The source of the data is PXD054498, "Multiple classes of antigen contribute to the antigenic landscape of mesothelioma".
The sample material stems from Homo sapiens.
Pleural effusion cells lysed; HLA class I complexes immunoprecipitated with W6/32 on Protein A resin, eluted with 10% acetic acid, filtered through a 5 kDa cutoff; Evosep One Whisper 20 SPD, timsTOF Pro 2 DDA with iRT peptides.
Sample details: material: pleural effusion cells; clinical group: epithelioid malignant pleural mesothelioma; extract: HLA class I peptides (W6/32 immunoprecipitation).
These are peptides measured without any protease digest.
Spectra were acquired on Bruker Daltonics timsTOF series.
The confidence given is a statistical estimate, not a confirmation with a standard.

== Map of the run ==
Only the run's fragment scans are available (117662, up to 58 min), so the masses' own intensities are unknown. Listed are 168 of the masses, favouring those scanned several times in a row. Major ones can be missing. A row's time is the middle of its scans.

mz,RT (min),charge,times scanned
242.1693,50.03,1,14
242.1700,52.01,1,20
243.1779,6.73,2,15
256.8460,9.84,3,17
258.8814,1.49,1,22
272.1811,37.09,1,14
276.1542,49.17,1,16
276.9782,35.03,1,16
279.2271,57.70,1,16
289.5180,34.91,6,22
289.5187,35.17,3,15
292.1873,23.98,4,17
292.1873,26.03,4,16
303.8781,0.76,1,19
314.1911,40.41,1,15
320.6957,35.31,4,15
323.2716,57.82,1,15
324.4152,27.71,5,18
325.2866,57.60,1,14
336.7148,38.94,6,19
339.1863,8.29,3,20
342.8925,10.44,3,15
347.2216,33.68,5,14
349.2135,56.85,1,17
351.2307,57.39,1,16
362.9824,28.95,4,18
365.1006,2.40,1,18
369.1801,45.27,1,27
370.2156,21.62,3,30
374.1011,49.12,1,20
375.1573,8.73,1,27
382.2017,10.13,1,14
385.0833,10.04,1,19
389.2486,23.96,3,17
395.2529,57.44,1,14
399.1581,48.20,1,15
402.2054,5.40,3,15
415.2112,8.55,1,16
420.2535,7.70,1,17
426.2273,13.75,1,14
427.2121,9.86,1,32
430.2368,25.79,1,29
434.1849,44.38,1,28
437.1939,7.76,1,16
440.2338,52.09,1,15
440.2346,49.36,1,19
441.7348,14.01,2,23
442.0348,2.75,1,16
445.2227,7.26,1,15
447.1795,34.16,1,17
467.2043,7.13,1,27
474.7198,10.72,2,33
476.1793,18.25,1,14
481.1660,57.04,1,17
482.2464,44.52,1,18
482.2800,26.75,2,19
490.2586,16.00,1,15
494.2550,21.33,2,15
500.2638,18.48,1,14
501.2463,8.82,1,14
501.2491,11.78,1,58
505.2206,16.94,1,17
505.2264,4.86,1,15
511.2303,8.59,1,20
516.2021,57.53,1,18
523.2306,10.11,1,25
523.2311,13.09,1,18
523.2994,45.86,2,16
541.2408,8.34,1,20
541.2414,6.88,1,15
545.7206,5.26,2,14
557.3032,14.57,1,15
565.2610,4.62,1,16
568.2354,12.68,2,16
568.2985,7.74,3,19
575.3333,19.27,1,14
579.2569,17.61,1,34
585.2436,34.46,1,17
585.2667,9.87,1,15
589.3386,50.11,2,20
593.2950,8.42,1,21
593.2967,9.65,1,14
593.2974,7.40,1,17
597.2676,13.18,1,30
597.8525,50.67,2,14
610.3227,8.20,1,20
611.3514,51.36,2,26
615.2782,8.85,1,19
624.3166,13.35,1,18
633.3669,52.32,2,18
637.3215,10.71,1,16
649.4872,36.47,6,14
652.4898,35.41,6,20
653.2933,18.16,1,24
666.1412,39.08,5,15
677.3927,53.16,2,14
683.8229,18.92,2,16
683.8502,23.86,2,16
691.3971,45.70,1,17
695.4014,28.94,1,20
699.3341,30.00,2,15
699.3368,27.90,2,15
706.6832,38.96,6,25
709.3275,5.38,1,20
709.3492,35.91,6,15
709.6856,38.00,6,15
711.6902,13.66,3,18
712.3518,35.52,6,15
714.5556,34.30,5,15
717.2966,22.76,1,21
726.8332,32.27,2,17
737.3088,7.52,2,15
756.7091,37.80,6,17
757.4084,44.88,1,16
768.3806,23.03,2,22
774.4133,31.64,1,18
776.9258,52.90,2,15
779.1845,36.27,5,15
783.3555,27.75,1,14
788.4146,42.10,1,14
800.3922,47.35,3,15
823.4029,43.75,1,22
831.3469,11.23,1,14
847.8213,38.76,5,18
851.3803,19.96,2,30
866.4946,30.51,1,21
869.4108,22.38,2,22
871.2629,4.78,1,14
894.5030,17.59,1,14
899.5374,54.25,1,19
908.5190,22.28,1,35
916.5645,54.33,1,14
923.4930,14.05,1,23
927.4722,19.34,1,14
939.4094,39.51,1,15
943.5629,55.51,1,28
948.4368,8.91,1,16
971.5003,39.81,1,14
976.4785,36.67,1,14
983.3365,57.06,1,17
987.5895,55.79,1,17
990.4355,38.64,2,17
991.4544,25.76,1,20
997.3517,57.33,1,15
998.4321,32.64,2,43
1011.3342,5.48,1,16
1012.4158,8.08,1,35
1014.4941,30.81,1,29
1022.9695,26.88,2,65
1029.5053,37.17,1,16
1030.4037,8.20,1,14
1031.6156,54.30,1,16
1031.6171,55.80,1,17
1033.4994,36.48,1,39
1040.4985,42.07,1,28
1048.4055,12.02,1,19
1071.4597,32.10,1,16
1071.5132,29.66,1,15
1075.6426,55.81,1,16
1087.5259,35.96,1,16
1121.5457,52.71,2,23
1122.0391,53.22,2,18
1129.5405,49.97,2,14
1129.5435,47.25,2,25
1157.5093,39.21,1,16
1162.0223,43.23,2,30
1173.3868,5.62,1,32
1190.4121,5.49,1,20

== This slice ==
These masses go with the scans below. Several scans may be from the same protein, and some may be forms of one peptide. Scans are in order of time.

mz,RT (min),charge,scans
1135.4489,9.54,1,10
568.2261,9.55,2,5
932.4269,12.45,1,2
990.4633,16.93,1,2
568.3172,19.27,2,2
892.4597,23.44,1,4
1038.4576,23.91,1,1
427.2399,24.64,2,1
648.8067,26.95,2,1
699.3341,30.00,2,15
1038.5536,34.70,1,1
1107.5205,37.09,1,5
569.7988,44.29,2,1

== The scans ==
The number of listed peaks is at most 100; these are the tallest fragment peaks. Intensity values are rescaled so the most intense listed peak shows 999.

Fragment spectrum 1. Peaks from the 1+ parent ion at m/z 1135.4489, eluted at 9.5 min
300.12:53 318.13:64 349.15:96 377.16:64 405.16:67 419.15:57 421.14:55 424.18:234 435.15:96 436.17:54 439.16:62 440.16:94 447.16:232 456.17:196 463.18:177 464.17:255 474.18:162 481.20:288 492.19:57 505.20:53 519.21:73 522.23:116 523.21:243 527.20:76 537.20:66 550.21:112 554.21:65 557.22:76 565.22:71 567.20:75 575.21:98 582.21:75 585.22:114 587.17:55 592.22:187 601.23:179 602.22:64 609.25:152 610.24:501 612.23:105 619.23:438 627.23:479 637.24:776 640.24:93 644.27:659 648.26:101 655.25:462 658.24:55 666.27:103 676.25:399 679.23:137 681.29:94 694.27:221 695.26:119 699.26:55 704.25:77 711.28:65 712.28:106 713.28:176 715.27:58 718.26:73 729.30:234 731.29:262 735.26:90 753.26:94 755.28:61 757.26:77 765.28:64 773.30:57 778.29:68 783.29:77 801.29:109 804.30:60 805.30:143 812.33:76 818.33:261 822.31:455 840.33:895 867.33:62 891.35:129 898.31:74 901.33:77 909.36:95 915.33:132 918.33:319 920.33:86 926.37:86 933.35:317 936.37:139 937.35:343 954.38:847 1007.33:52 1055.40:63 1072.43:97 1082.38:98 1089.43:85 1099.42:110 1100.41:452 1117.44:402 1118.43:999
Peptide: TTDSSYGQNY (secure)
From: TATA-binding protein-associated factor 2N (TAF15, Q92804)
Peak annotations: 318.13 -> b3 | 349.15 -> internal YGQ | 405.16 -> b4 | 424.18 -> y3 | 463.18 -> y4-H2O | 474.18 -> b5-H2O | 481.20 -> y4 | 492.19 -> b5 | 627.23 -> y5-NH3 | 637.24 -> b6-H2O | 644.27 -> y5 | 655.25 -> b6 | 694.27 -> b7-H2O | 695.26 -> b7-H2O isotope | 712.28 -> b7 | 713.28 -> y6-H2O | 731.29 -> y6 | 801.29 -> y7-NH3 | 812.33 -> a8 | 818.33 -> y7 | 822.31 -> b8-H2O | 840.33 -> b8 | 915.33 -> y8-H2O | 926.37 -> a9 | 933.35 -> y8 | 936.37 -> b9-H2O | 937.35 -> b9-NH3 | 954.38 -> b9 | 1117.44 -> precursor-H2O | 1118.43 -> precursor-NH3

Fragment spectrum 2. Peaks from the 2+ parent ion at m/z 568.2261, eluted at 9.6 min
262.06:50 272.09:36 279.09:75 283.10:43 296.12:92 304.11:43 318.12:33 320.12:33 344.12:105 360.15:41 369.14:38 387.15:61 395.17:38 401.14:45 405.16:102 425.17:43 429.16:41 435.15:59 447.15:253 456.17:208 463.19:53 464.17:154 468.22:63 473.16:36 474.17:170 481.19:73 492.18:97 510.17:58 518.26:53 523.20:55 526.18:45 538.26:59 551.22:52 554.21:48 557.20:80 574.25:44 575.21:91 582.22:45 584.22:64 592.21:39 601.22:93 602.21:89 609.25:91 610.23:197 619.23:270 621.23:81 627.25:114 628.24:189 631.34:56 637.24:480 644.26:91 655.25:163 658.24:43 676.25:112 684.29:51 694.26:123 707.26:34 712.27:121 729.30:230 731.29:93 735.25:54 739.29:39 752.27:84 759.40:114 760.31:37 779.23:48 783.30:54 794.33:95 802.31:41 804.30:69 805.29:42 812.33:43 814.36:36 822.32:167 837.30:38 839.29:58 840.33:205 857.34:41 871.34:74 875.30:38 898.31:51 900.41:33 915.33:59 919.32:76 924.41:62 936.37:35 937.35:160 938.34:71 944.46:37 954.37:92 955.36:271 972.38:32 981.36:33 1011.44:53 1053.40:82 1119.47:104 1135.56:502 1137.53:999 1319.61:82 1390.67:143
Same neutral mass as scan 1, in a different charge state and at about the same time. Recurring here: scan 1's b5, b6, b7, b8, b9, y4, y5 and y6.
Peptide: TTDSSYGQNY (secure)
From: TATA-binding protein-associated factor 2N (TAF15, Q92804)
Peak annotations: 279.09 -> y2-NH3 | 296.12 -> y2 | 304.11 -> internal TDS | 318.12 -> b3 | 387.15 -> b4-H2O | 405.16 -> b4 | 463.19 -> y4-H2O | 464.17 -> y4-NH3 | 474.17 -> b5-H2O | 481.19 -> y4 | 492.18 -> b5 | 627.25 -> a6 | 637.24 -> b6-H2O | 644.26 -> y5 | 655.25 -> b6 | 694.26 -> b7-H2O | 712.27 -> b7 | 731.29 -> y6 | 812.33 -> a8 | 822.32 -> b8-H2O | 840.33 -> b8 | 915.33 -> y8-H2O | 936.37 -> b9-H2O | 937.35 -> b9-NH3 | 954.37 -> b9

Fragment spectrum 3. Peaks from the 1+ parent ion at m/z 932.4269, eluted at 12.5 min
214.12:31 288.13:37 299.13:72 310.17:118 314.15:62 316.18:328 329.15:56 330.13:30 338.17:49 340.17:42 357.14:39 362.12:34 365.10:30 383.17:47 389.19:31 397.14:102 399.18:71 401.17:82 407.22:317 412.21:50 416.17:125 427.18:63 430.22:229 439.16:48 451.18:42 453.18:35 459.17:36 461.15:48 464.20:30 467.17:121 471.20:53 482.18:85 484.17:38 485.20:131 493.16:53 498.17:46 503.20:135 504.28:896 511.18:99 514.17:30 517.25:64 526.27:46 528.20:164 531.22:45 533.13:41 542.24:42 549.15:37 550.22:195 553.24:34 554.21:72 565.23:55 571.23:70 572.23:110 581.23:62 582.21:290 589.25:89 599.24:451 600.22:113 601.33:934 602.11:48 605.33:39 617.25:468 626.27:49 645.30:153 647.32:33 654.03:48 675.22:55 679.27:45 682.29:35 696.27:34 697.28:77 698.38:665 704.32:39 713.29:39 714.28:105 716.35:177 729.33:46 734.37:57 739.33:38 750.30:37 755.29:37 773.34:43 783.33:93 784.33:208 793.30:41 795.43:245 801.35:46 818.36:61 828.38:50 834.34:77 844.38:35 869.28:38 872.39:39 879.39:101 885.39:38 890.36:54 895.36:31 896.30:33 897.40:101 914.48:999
Peptide: SEAGASNPSL (secure)
From: Microtubule-actin cross-linking factor 1, isoforms 6/7 (MACF1, O94854)
Peak annotations: 288.13 -> b3 | 299.13 -> internal SNP | 316.18 -> y3 | 412.21 -> y4-H2O | 416.17 -> b5 | 430.22 -> y4 | 485.20 -> b6-H2O | 503.20 -> b6 | 517.25 -> y5 | 589.25 -> a7 | 599.24 -> b7-H2O | 600.22 -> b7-NH3 | 617.25 -> b7 | 645.30 -> y7 | 696.27 -> b8-H2O | 697.28 -> b8-NH3 | 714.28 -> b8 | 716.35 -> y8 | 773.34 -> a9 | 783.33 -> b9-H2O | 784.33 -> b9-NH3 | 801.35 -> b9 | 828.38 -> y9-NH3

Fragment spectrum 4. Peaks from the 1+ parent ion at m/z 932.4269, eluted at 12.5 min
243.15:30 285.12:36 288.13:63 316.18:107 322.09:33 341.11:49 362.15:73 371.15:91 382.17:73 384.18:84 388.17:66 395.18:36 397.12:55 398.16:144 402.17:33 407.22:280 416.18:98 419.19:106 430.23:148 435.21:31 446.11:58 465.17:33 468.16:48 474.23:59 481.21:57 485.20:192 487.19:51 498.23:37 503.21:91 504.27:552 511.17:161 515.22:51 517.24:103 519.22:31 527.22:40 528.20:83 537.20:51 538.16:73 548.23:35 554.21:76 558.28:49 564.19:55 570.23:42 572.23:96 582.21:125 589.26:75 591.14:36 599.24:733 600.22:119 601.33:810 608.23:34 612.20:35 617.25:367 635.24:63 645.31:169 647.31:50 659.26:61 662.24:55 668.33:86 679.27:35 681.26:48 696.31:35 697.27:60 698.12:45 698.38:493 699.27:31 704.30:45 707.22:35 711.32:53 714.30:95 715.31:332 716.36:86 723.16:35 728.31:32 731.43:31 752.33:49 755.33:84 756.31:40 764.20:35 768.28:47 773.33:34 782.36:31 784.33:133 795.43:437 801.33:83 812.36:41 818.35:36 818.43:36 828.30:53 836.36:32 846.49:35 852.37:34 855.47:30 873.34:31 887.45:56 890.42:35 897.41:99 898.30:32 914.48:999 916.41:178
Same precursor as scan 3 and at about the same time. The peaks in common include scan 3's b5, b6, b7, y3, y4, y5, y7 and y8.
Peptide: SEAGASNPSL (secure)
From: Microtubule-actin cross-linking factor 1, isoforms 6/7 (MACF1, O94854)
Peak annotations: 288.13 -> b3 | 316.18 -> y3 | 398.16 -> b5-H2O | 416.18 -> b5 | 430.23 -> y4 | 485.20 -> b6-H2O | 503.21 -> b6 | 517.24 -> y5 | 589.26 -> a7 | 599.24 -> b7-H2O | 600.22 -> b7-NH3 | 617.25 -> b7 | 645.31 -> y7 | 696.31 -> b8-H2O | 697.27 -> b8-NH3 | 714.30 -> b8 | 716.36 -> y8 | 773.33 -> a9 | 784.33 -> b9-NH3 | 801.33 -> b9

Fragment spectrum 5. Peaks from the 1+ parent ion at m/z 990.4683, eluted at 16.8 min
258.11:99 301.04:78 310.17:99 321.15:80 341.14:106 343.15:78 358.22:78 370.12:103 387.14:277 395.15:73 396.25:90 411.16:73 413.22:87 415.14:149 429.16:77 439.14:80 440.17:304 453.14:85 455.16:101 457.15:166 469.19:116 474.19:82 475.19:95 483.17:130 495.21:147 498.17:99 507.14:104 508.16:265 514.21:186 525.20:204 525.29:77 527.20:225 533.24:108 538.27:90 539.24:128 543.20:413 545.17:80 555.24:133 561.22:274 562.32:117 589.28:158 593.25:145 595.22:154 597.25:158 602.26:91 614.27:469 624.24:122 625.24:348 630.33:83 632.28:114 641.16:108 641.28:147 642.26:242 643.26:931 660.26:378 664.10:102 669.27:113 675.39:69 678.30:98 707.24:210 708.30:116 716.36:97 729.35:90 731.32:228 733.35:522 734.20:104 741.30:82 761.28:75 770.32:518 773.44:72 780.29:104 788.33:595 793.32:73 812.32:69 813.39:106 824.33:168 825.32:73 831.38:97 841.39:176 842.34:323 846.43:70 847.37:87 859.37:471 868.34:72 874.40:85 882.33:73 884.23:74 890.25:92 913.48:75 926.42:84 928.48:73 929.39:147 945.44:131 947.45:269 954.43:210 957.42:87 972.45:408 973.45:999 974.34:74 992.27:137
Peptide: QEESSVQAL (secure)
From: Cytoplasmic polyadenylation element-binding protein 2 (CPEB2, Q7Z5Q1) (or a close relative)
Peak annotations: 258.11 -> b2 | 387.14 -> b3 | 413.22 -> y4-NH3 | 457.15 -> b4-NH3 | 474.19 -> b4 | 543.20 -> b5-H2O | 561.22 -> b5 | 632.28 -> a6 | 642.26 -> b6-H2O | 643.26 -> b6-NH3 | 660.26 -> b6 | 716.36 -> y7-NH3 | 733.35 -> y7 | 770.32 -> b7-H2O | 788.33 -> b7 | 831.38 -> a8 | 841.39 -> b8-H2O | 842.34 -> b8-NH3 | 859.37 -> b8 | 972.45 -> precursor-H2O | 973.45 -> precursor-NH3

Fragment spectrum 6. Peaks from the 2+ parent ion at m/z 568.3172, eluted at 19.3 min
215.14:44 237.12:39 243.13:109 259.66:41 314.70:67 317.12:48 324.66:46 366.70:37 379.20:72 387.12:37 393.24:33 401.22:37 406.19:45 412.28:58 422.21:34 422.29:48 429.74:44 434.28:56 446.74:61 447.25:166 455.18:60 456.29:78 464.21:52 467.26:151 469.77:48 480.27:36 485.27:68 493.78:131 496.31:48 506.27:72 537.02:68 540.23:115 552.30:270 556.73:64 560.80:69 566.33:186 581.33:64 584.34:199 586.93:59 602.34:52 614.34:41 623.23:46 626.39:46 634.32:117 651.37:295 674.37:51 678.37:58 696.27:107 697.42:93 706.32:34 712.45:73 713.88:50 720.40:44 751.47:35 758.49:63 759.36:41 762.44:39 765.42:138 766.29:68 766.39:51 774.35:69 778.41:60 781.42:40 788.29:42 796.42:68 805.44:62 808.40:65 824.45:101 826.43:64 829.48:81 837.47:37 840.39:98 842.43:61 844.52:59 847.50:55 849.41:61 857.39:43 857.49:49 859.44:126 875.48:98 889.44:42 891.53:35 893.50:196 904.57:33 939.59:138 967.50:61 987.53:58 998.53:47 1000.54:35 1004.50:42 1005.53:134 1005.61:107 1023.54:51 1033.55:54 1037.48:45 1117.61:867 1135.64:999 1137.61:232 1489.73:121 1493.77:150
Peptide: ELKNVKYEL (secure)
From: DNA repair protein RAD50 (RAD50, Q92878)
Peak annotations: 215.14 -> a2 | 243.13 -> b2 | 406.19 -> y3-H2O | 429.74 -> b7-NH3 2+ | 447.25 -> y7 2+ | 467.26 -> b4-H2O | 485.27 -> b4 | 493.78 -> b8-H2O 2+ | 552.30 -> y4 | 566.33 -> b5-H2O | 584.34 -> b5 | 634.32 -> y5-NH3 | 651.37 -> y5 | 712.45 -> b6 | 765.42 -> y6 | 847.50 -> a7 | 857.49 -> b7-H2O | 875.48 -> b7 | 893.50 -> y7 | 987.53 -> b8-NH3 | 1004.50 -> b8 | 1135.64 -> precursor

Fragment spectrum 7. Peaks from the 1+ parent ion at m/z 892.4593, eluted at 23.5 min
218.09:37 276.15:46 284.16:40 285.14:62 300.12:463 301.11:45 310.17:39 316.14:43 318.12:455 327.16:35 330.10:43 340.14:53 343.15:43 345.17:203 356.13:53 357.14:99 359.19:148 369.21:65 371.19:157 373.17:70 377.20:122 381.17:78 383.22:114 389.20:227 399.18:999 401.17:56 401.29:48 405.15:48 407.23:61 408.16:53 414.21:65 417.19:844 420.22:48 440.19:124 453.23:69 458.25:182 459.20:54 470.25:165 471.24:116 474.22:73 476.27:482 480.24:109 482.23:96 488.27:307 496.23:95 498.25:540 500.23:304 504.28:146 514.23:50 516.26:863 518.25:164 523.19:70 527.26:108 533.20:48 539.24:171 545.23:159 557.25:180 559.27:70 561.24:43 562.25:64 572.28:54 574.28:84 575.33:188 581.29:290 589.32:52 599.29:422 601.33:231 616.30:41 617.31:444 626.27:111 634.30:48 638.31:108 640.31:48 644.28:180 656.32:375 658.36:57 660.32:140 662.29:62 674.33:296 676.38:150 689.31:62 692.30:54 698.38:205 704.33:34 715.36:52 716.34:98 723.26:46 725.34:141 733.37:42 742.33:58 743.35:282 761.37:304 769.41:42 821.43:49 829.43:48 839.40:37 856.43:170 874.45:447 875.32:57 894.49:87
Peptide: SETVVTGSL (secure)
From: Superkiller complex protein 8 (SKIC8, Q9GZS3)
Peak annotations: 276.15 -> y3 | 318.12 -> b3 | 345.17 -> internal VTGS | 359.19 -> y4-H2O | 377.20 -> y4 | 389.20 -> a4 | 399.18 -> b4-H2O | 417.19 -> b4 | 458.25 -> y5-H2O | 476.27 -> y5 | 488.27 -> a5 | 498.25 -> b5-H2O | 516.26 -> b5 | 575.33 -> y6 | 589.32 -> a6 | 599.29 -> b6-H2O | 617.31 -> b6 | 656.32 -> b7-H2O | 658.36 -> y7-H2O | 674.33 -> b7 | 676.38 -> y7 | 733.37 -> a8 | 743.35 -> b8-H2O | 761.37 -> b8 | 874.45 -> precursor-H2O

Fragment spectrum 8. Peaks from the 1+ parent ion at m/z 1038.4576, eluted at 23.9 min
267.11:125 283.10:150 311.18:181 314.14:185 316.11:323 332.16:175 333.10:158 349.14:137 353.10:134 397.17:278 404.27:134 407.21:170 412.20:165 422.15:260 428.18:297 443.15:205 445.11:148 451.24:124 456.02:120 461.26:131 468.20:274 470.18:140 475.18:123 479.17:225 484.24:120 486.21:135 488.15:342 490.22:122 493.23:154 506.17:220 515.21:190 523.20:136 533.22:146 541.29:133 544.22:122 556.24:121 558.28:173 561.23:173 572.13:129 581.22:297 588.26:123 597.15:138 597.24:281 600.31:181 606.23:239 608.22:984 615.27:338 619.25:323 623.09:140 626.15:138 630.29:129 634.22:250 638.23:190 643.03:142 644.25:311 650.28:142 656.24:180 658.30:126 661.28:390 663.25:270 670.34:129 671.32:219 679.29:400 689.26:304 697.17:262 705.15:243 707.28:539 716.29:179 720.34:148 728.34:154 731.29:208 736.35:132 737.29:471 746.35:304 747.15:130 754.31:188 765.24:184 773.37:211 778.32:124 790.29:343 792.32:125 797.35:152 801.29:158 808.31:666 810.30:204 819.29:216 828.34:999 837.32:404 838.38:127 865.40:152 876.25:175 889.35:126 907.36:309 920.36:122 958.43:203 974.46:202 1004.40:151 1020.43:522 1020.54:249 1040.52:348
Peptide: YEEGEVEAL (secure)
From: 5-hydroxymethyl-dUMP N-hydrolase (DNPH1, O43598)
Peak annotations: 422.15 -> b3 | 479.17 -> b4 | 608.22 -> b5 | 679.29 -> a6 | 689.26 -> b6-H2O | 707.28 -> b6 | 728.34 -> y7-H2O | 746.35 -> y7 | 889.35 -> b8-H2O | 907.36 -> b8 | 1020.43 -> precursor-H2O

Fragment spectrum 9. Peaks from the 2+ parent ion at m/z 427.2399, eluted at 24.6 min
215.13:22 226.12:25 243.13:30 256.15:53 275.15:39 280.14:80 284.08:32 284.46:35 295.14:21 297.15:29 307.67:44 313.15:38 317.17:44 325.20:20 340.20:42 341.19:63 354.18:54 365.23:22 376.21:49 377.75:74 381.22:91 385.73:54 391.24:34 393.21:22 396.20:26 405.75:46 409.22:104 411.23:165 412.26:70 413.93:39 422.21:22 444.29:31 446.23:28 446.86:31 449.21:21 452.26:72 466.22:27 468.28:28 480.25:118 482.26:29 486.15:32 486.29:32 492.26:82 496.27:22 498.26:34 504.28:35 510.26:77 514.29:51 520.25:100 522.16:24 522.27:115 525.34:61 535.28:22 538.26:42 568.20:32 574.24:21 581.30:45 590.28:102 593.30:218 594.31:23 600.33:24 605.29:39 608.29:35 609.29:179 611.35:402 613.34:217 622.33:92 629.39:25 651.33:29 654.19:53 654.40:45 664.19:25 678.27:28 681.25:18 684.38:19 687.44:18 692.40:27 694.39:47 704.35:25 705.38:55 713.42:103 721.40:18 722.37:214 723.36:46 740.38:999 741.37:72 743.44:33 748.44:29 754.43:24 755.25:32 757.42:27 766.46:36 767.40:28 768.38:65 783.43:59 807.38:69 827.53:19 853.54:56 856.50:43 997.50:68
Peptide: IESLAHAL (probable); else LEPPREL (outside chance)
Another sequence also explains some of the peaks.
From: DNA repair protein RAD50 (RAD50, Q92878)
Peak annotations, taking the likeliest candidate: 215.13 -> a2 | 243.13 -> b2 | 280.14 -> internal AHA | 317.17 -> b6-H2O 2+ | 340.20 -> y3 | 393.21 -> y4-H2O | 409.22 -> internal SLAH | 411.23 -> y4 | 486.29 -> a5 | 496.27 -> b5-H2O | 514.29 -> b5 | 611.35 -> y6 | 651.33 -> b6 | 704.35 -> b7-H2O | 722.37 -> b7 | 740.38 -> y7 | 741.37 -> y7 isotope

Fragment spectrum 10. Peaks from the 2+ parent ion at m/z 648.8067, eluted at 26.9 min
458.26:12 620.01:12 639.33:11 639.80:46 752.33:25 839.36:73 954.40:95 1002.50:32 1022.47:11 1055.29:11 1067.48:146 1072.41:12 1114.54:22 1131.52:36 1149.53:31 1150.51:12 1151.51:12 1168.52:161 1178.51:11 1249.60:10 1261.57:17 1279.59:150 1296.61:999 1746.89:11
Peptide: KTLDSWRDEF (secure)
From: Ras-related protein Rab-7a (RAB7A, P51149)
Peak annotations: 458.26 -> b4 | 639.80 -> precursor-H2O 2+ | 752.33 -> y5 | 839.36 -> y6 | 954.40 -> y7 | 1002.50 -> b8 | 1067.48 -> y8 | 1131.52 -> b9 | 1150.51 -> y9-H2O | 1151.51 -> y9-NH3 | 1168.52 -> y9 | 1296.61 -> precursor

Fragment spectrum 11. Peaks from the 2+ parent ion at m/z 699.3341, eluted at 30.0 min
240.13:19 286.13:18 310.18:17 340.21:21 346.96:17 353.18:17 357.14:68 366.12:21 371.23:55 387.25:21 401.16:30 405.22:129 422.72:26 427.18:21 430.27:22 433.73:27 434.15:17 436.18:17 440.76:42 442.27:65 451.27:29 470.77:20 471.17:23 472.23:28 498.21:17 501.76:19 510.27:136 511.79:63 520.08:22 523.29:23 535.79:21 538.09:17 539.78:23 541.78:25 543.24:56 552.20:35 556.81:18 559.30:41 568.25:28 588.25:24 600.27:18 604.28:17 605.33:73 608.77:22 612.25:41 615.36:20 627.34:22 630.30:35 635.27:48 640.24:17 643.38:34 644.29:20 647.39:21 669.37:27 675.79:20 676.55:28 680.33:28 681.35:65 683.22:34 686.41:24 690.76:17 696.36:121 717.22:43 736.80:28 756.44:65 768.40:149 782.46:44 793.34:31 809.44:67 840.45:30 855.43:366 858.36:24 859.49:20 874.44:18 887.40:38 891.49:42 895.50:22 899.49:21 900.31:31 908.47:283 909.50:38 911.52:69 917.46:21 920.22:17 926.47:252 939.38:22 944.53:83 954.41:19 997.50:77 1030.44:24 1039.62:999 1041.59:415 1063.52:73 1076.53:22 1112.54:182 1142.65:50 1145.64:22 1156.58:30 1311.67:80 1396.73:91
Peptide: no peptide assigned

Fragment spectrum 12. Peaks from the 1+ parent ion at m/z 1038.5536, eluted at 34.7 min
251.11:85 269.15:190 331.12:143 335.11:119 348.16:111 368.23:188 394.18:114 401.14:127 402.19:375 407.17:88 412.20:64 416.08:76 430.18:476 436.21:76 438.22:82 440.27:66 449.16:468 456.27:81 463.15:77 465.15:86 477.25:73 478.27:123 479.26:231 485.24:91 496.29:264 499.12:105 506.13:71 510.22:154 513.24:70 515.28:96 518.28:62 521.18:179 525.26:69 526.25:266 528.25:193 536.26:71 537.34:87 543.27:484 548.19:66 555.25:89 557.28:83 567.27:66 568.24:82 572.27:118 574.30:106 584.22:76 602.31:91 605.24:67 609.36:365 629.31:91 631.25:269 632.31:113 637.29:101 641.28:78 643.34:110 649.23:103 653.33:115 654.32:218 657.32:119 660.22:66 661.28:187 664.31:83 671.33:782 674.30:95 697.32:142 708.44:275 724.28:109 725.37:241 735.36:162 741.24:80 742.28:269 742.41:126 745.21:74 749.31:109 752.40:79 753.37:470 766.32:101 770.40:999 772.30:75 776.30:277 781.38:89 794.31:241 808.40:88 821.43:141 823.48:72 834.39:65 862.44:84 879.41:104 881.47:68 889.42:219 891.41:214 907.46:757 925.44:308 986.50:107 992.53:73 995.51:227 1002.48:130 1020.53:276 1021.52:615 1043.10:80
Peptide: SENVLQVHL (secure)
From: Origin recognition complex subunit 4 (ORC4, O43929)
Peak annotations: 331.12 -> b3 | 368.23 -> y3 | 478.27 -> y4-H2O | 479.26 -> y4-NH3 | 496.29 -> y4 | 515.28 -> a5 | 525.26 -> b5-H2O | 526.25 -> b5-NH3 | 543.27 -> b5 | 609.36 -> y5 | 643.34 -> a6 | 653.33 -> b6-H2O | 671.33 -> b6 | 708.44 -> y6 | 742.41 -> a7 | 752.40 -> b7-H2O | 753.37 -> b7-NH3 | 770.40 -> b7 | 907.46 -> b8 | 1020.53 -> precursor-H2O | 1021.52 -> precursor-NH3

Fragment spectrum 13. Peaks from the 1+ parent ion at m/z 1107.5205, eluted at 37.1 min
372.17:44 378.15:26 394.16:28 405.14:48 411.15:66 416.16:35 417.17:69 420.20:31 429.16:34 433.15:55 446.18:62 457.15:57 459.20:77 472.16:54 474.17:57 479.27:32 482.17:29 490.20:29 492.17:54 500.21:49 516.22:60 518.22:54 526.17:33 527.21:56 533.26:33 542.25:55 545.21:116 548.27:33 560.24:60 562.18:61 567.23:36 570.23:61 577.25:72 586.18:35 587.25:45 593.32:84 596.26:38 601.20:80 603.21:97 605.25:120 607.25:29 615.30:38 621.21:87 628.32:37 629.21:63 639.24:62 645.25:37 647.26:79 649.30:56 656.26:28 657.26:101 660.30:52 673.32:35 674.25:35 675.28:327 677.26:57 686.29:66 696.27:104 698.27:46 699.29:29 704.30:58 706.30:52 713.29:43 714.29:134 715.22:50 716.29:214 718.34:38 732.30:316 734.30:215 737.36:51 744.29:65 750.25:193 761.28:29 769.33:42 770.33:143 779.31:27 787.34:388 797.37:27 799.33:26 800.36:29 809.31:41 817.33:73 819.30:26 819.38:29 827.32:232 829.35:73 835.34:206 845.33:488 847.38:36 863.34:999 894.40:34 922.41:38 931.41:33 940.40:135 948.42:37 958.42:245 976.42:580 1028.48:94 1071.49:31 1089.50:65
Peptide: IEESTDGMIL (secure)
From: La-related protein 4 (LARP4, Q71RC2)
Peak annotations: 372.17 -> b3 | 405.14 -> internal TDGM | 417.17 -> internal DGMI | 433.15 -> internal ESTD | 459.20 -> b4 | 542.25 -> b5-H2O | 548.27 -> y5 | 560.24 -> b5 | 649.30 -> y6 | 657.26 -> b6-H2O | 675.28 -> b6 | 704.30 -> a7 | 714.29 -> b7-H2O | 718.34 -> y7-H2O | 732.30 -> b7 | 835.34 -> a8 | 845.33 -> b8-H2O | 847.38 -> y8-H2O | 863.34 -> b8 | 948.42 -> a9 | 958.42 -> b9-H2O | 976.42 -> b9 | 1089.50 -> precursor-H2O

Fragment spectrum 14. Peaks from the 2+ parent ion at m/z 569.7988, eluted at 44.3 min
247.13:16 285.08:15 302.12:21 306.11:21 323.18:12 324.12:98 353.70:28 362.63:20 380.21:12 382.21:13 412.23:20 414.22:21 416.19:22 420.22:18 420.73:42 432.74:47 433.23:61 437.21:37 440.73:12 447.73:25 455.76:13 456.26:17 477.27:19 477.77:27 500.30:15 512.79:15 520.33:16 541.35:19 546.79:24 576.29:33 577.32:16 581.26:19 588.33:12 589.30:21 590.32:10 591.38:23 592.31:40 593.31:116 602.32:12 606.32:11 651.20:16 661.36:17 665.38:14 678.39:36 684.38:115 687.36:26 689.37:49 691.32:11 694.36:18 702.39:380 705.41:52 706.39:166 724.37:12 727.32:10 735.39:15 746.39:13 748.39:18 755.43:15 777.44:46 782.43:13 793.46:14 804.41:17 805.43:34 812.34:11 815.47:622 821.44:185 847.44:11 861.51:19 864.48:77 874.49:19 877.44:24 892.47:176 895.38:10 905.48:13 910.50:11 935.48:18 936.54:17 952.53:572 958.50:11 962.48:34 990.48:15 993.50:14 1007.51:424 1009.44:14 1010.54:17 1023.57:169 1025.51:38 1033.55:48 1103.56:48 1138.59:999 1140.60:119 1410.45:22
Peptide: DAHIRLWDL (secure)
From: Superkiller complex protein 8 (SKIC8, Q9GZS3)
Peak annotations: 247.13 -> y2 | 306.11 -> b3-H2O | 324.12 -> b3 | 353.70 -> b6 2+ | 437.21 -> b4 | 456.26 -> internal RLW | 520.33 -> internal HIRL | 576.29 -> b5-NH3 | 593.31 -> b5 | 678.39 -> a6 | 684.38 -> y5-H2O | 689.37 -> b6-NH3 | 702.39 -> y5 | 706.39 -> b6 | 815.47 -> y6 | 864.48 -> a7 | 892.47 -> b7 | 952.53 -> y7 | 990.48 -> b8-NH3 | 1007.51 -> b8 | 1023.57 -> y8 | 1138.59 -> precursor

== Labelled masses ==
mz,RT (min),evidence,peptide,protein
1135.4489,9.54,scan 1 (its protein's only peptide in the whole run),TTDSSYGQNY,TAF15 (rests on one peptide)
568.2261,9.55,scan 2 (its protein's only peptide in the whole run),TTDSSYGQNY,TAF15 (rests on one peptide)
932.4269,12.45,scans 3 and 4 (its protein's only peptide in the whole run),SEAGASNPSL,MACF1 (rests on one peptide)
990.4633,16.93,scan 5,QEESSVQAL,CPEB2 (or a close relative)
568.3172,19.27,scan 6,ELKNVKYEL,RAD50
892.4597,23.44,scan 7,SETVVTGSL,SKIC8
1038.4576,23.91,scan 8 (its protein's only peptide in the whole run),YEEGEVEAL,DNPH1 (rests on one peptide)
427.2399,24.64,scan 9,IESLAHAL,RAD50
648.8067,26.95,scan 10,KTLDSWRDEF,RAB7A
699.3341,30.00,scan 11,no label,-
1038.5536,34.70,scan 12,SENVLQVHL,ORC4
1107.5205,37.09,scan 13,IEESTDGMIL,LARP4
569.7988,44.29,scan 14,DAHIRLWDL,SKIC8

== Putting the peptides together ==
- Scans 6 and 9: 2 peptides of DNA repair protein RAD50 (RAD50, Q92878). These scans cover residues 456-464 and 1242-1249 of its 1312 residues.
- Scans 7 and 14: 2 peptides of Superkiller complex protein 8 (SKIC8, Q9GZS3). These scans cover residues 32-40 and 85-93 of its 305 residues.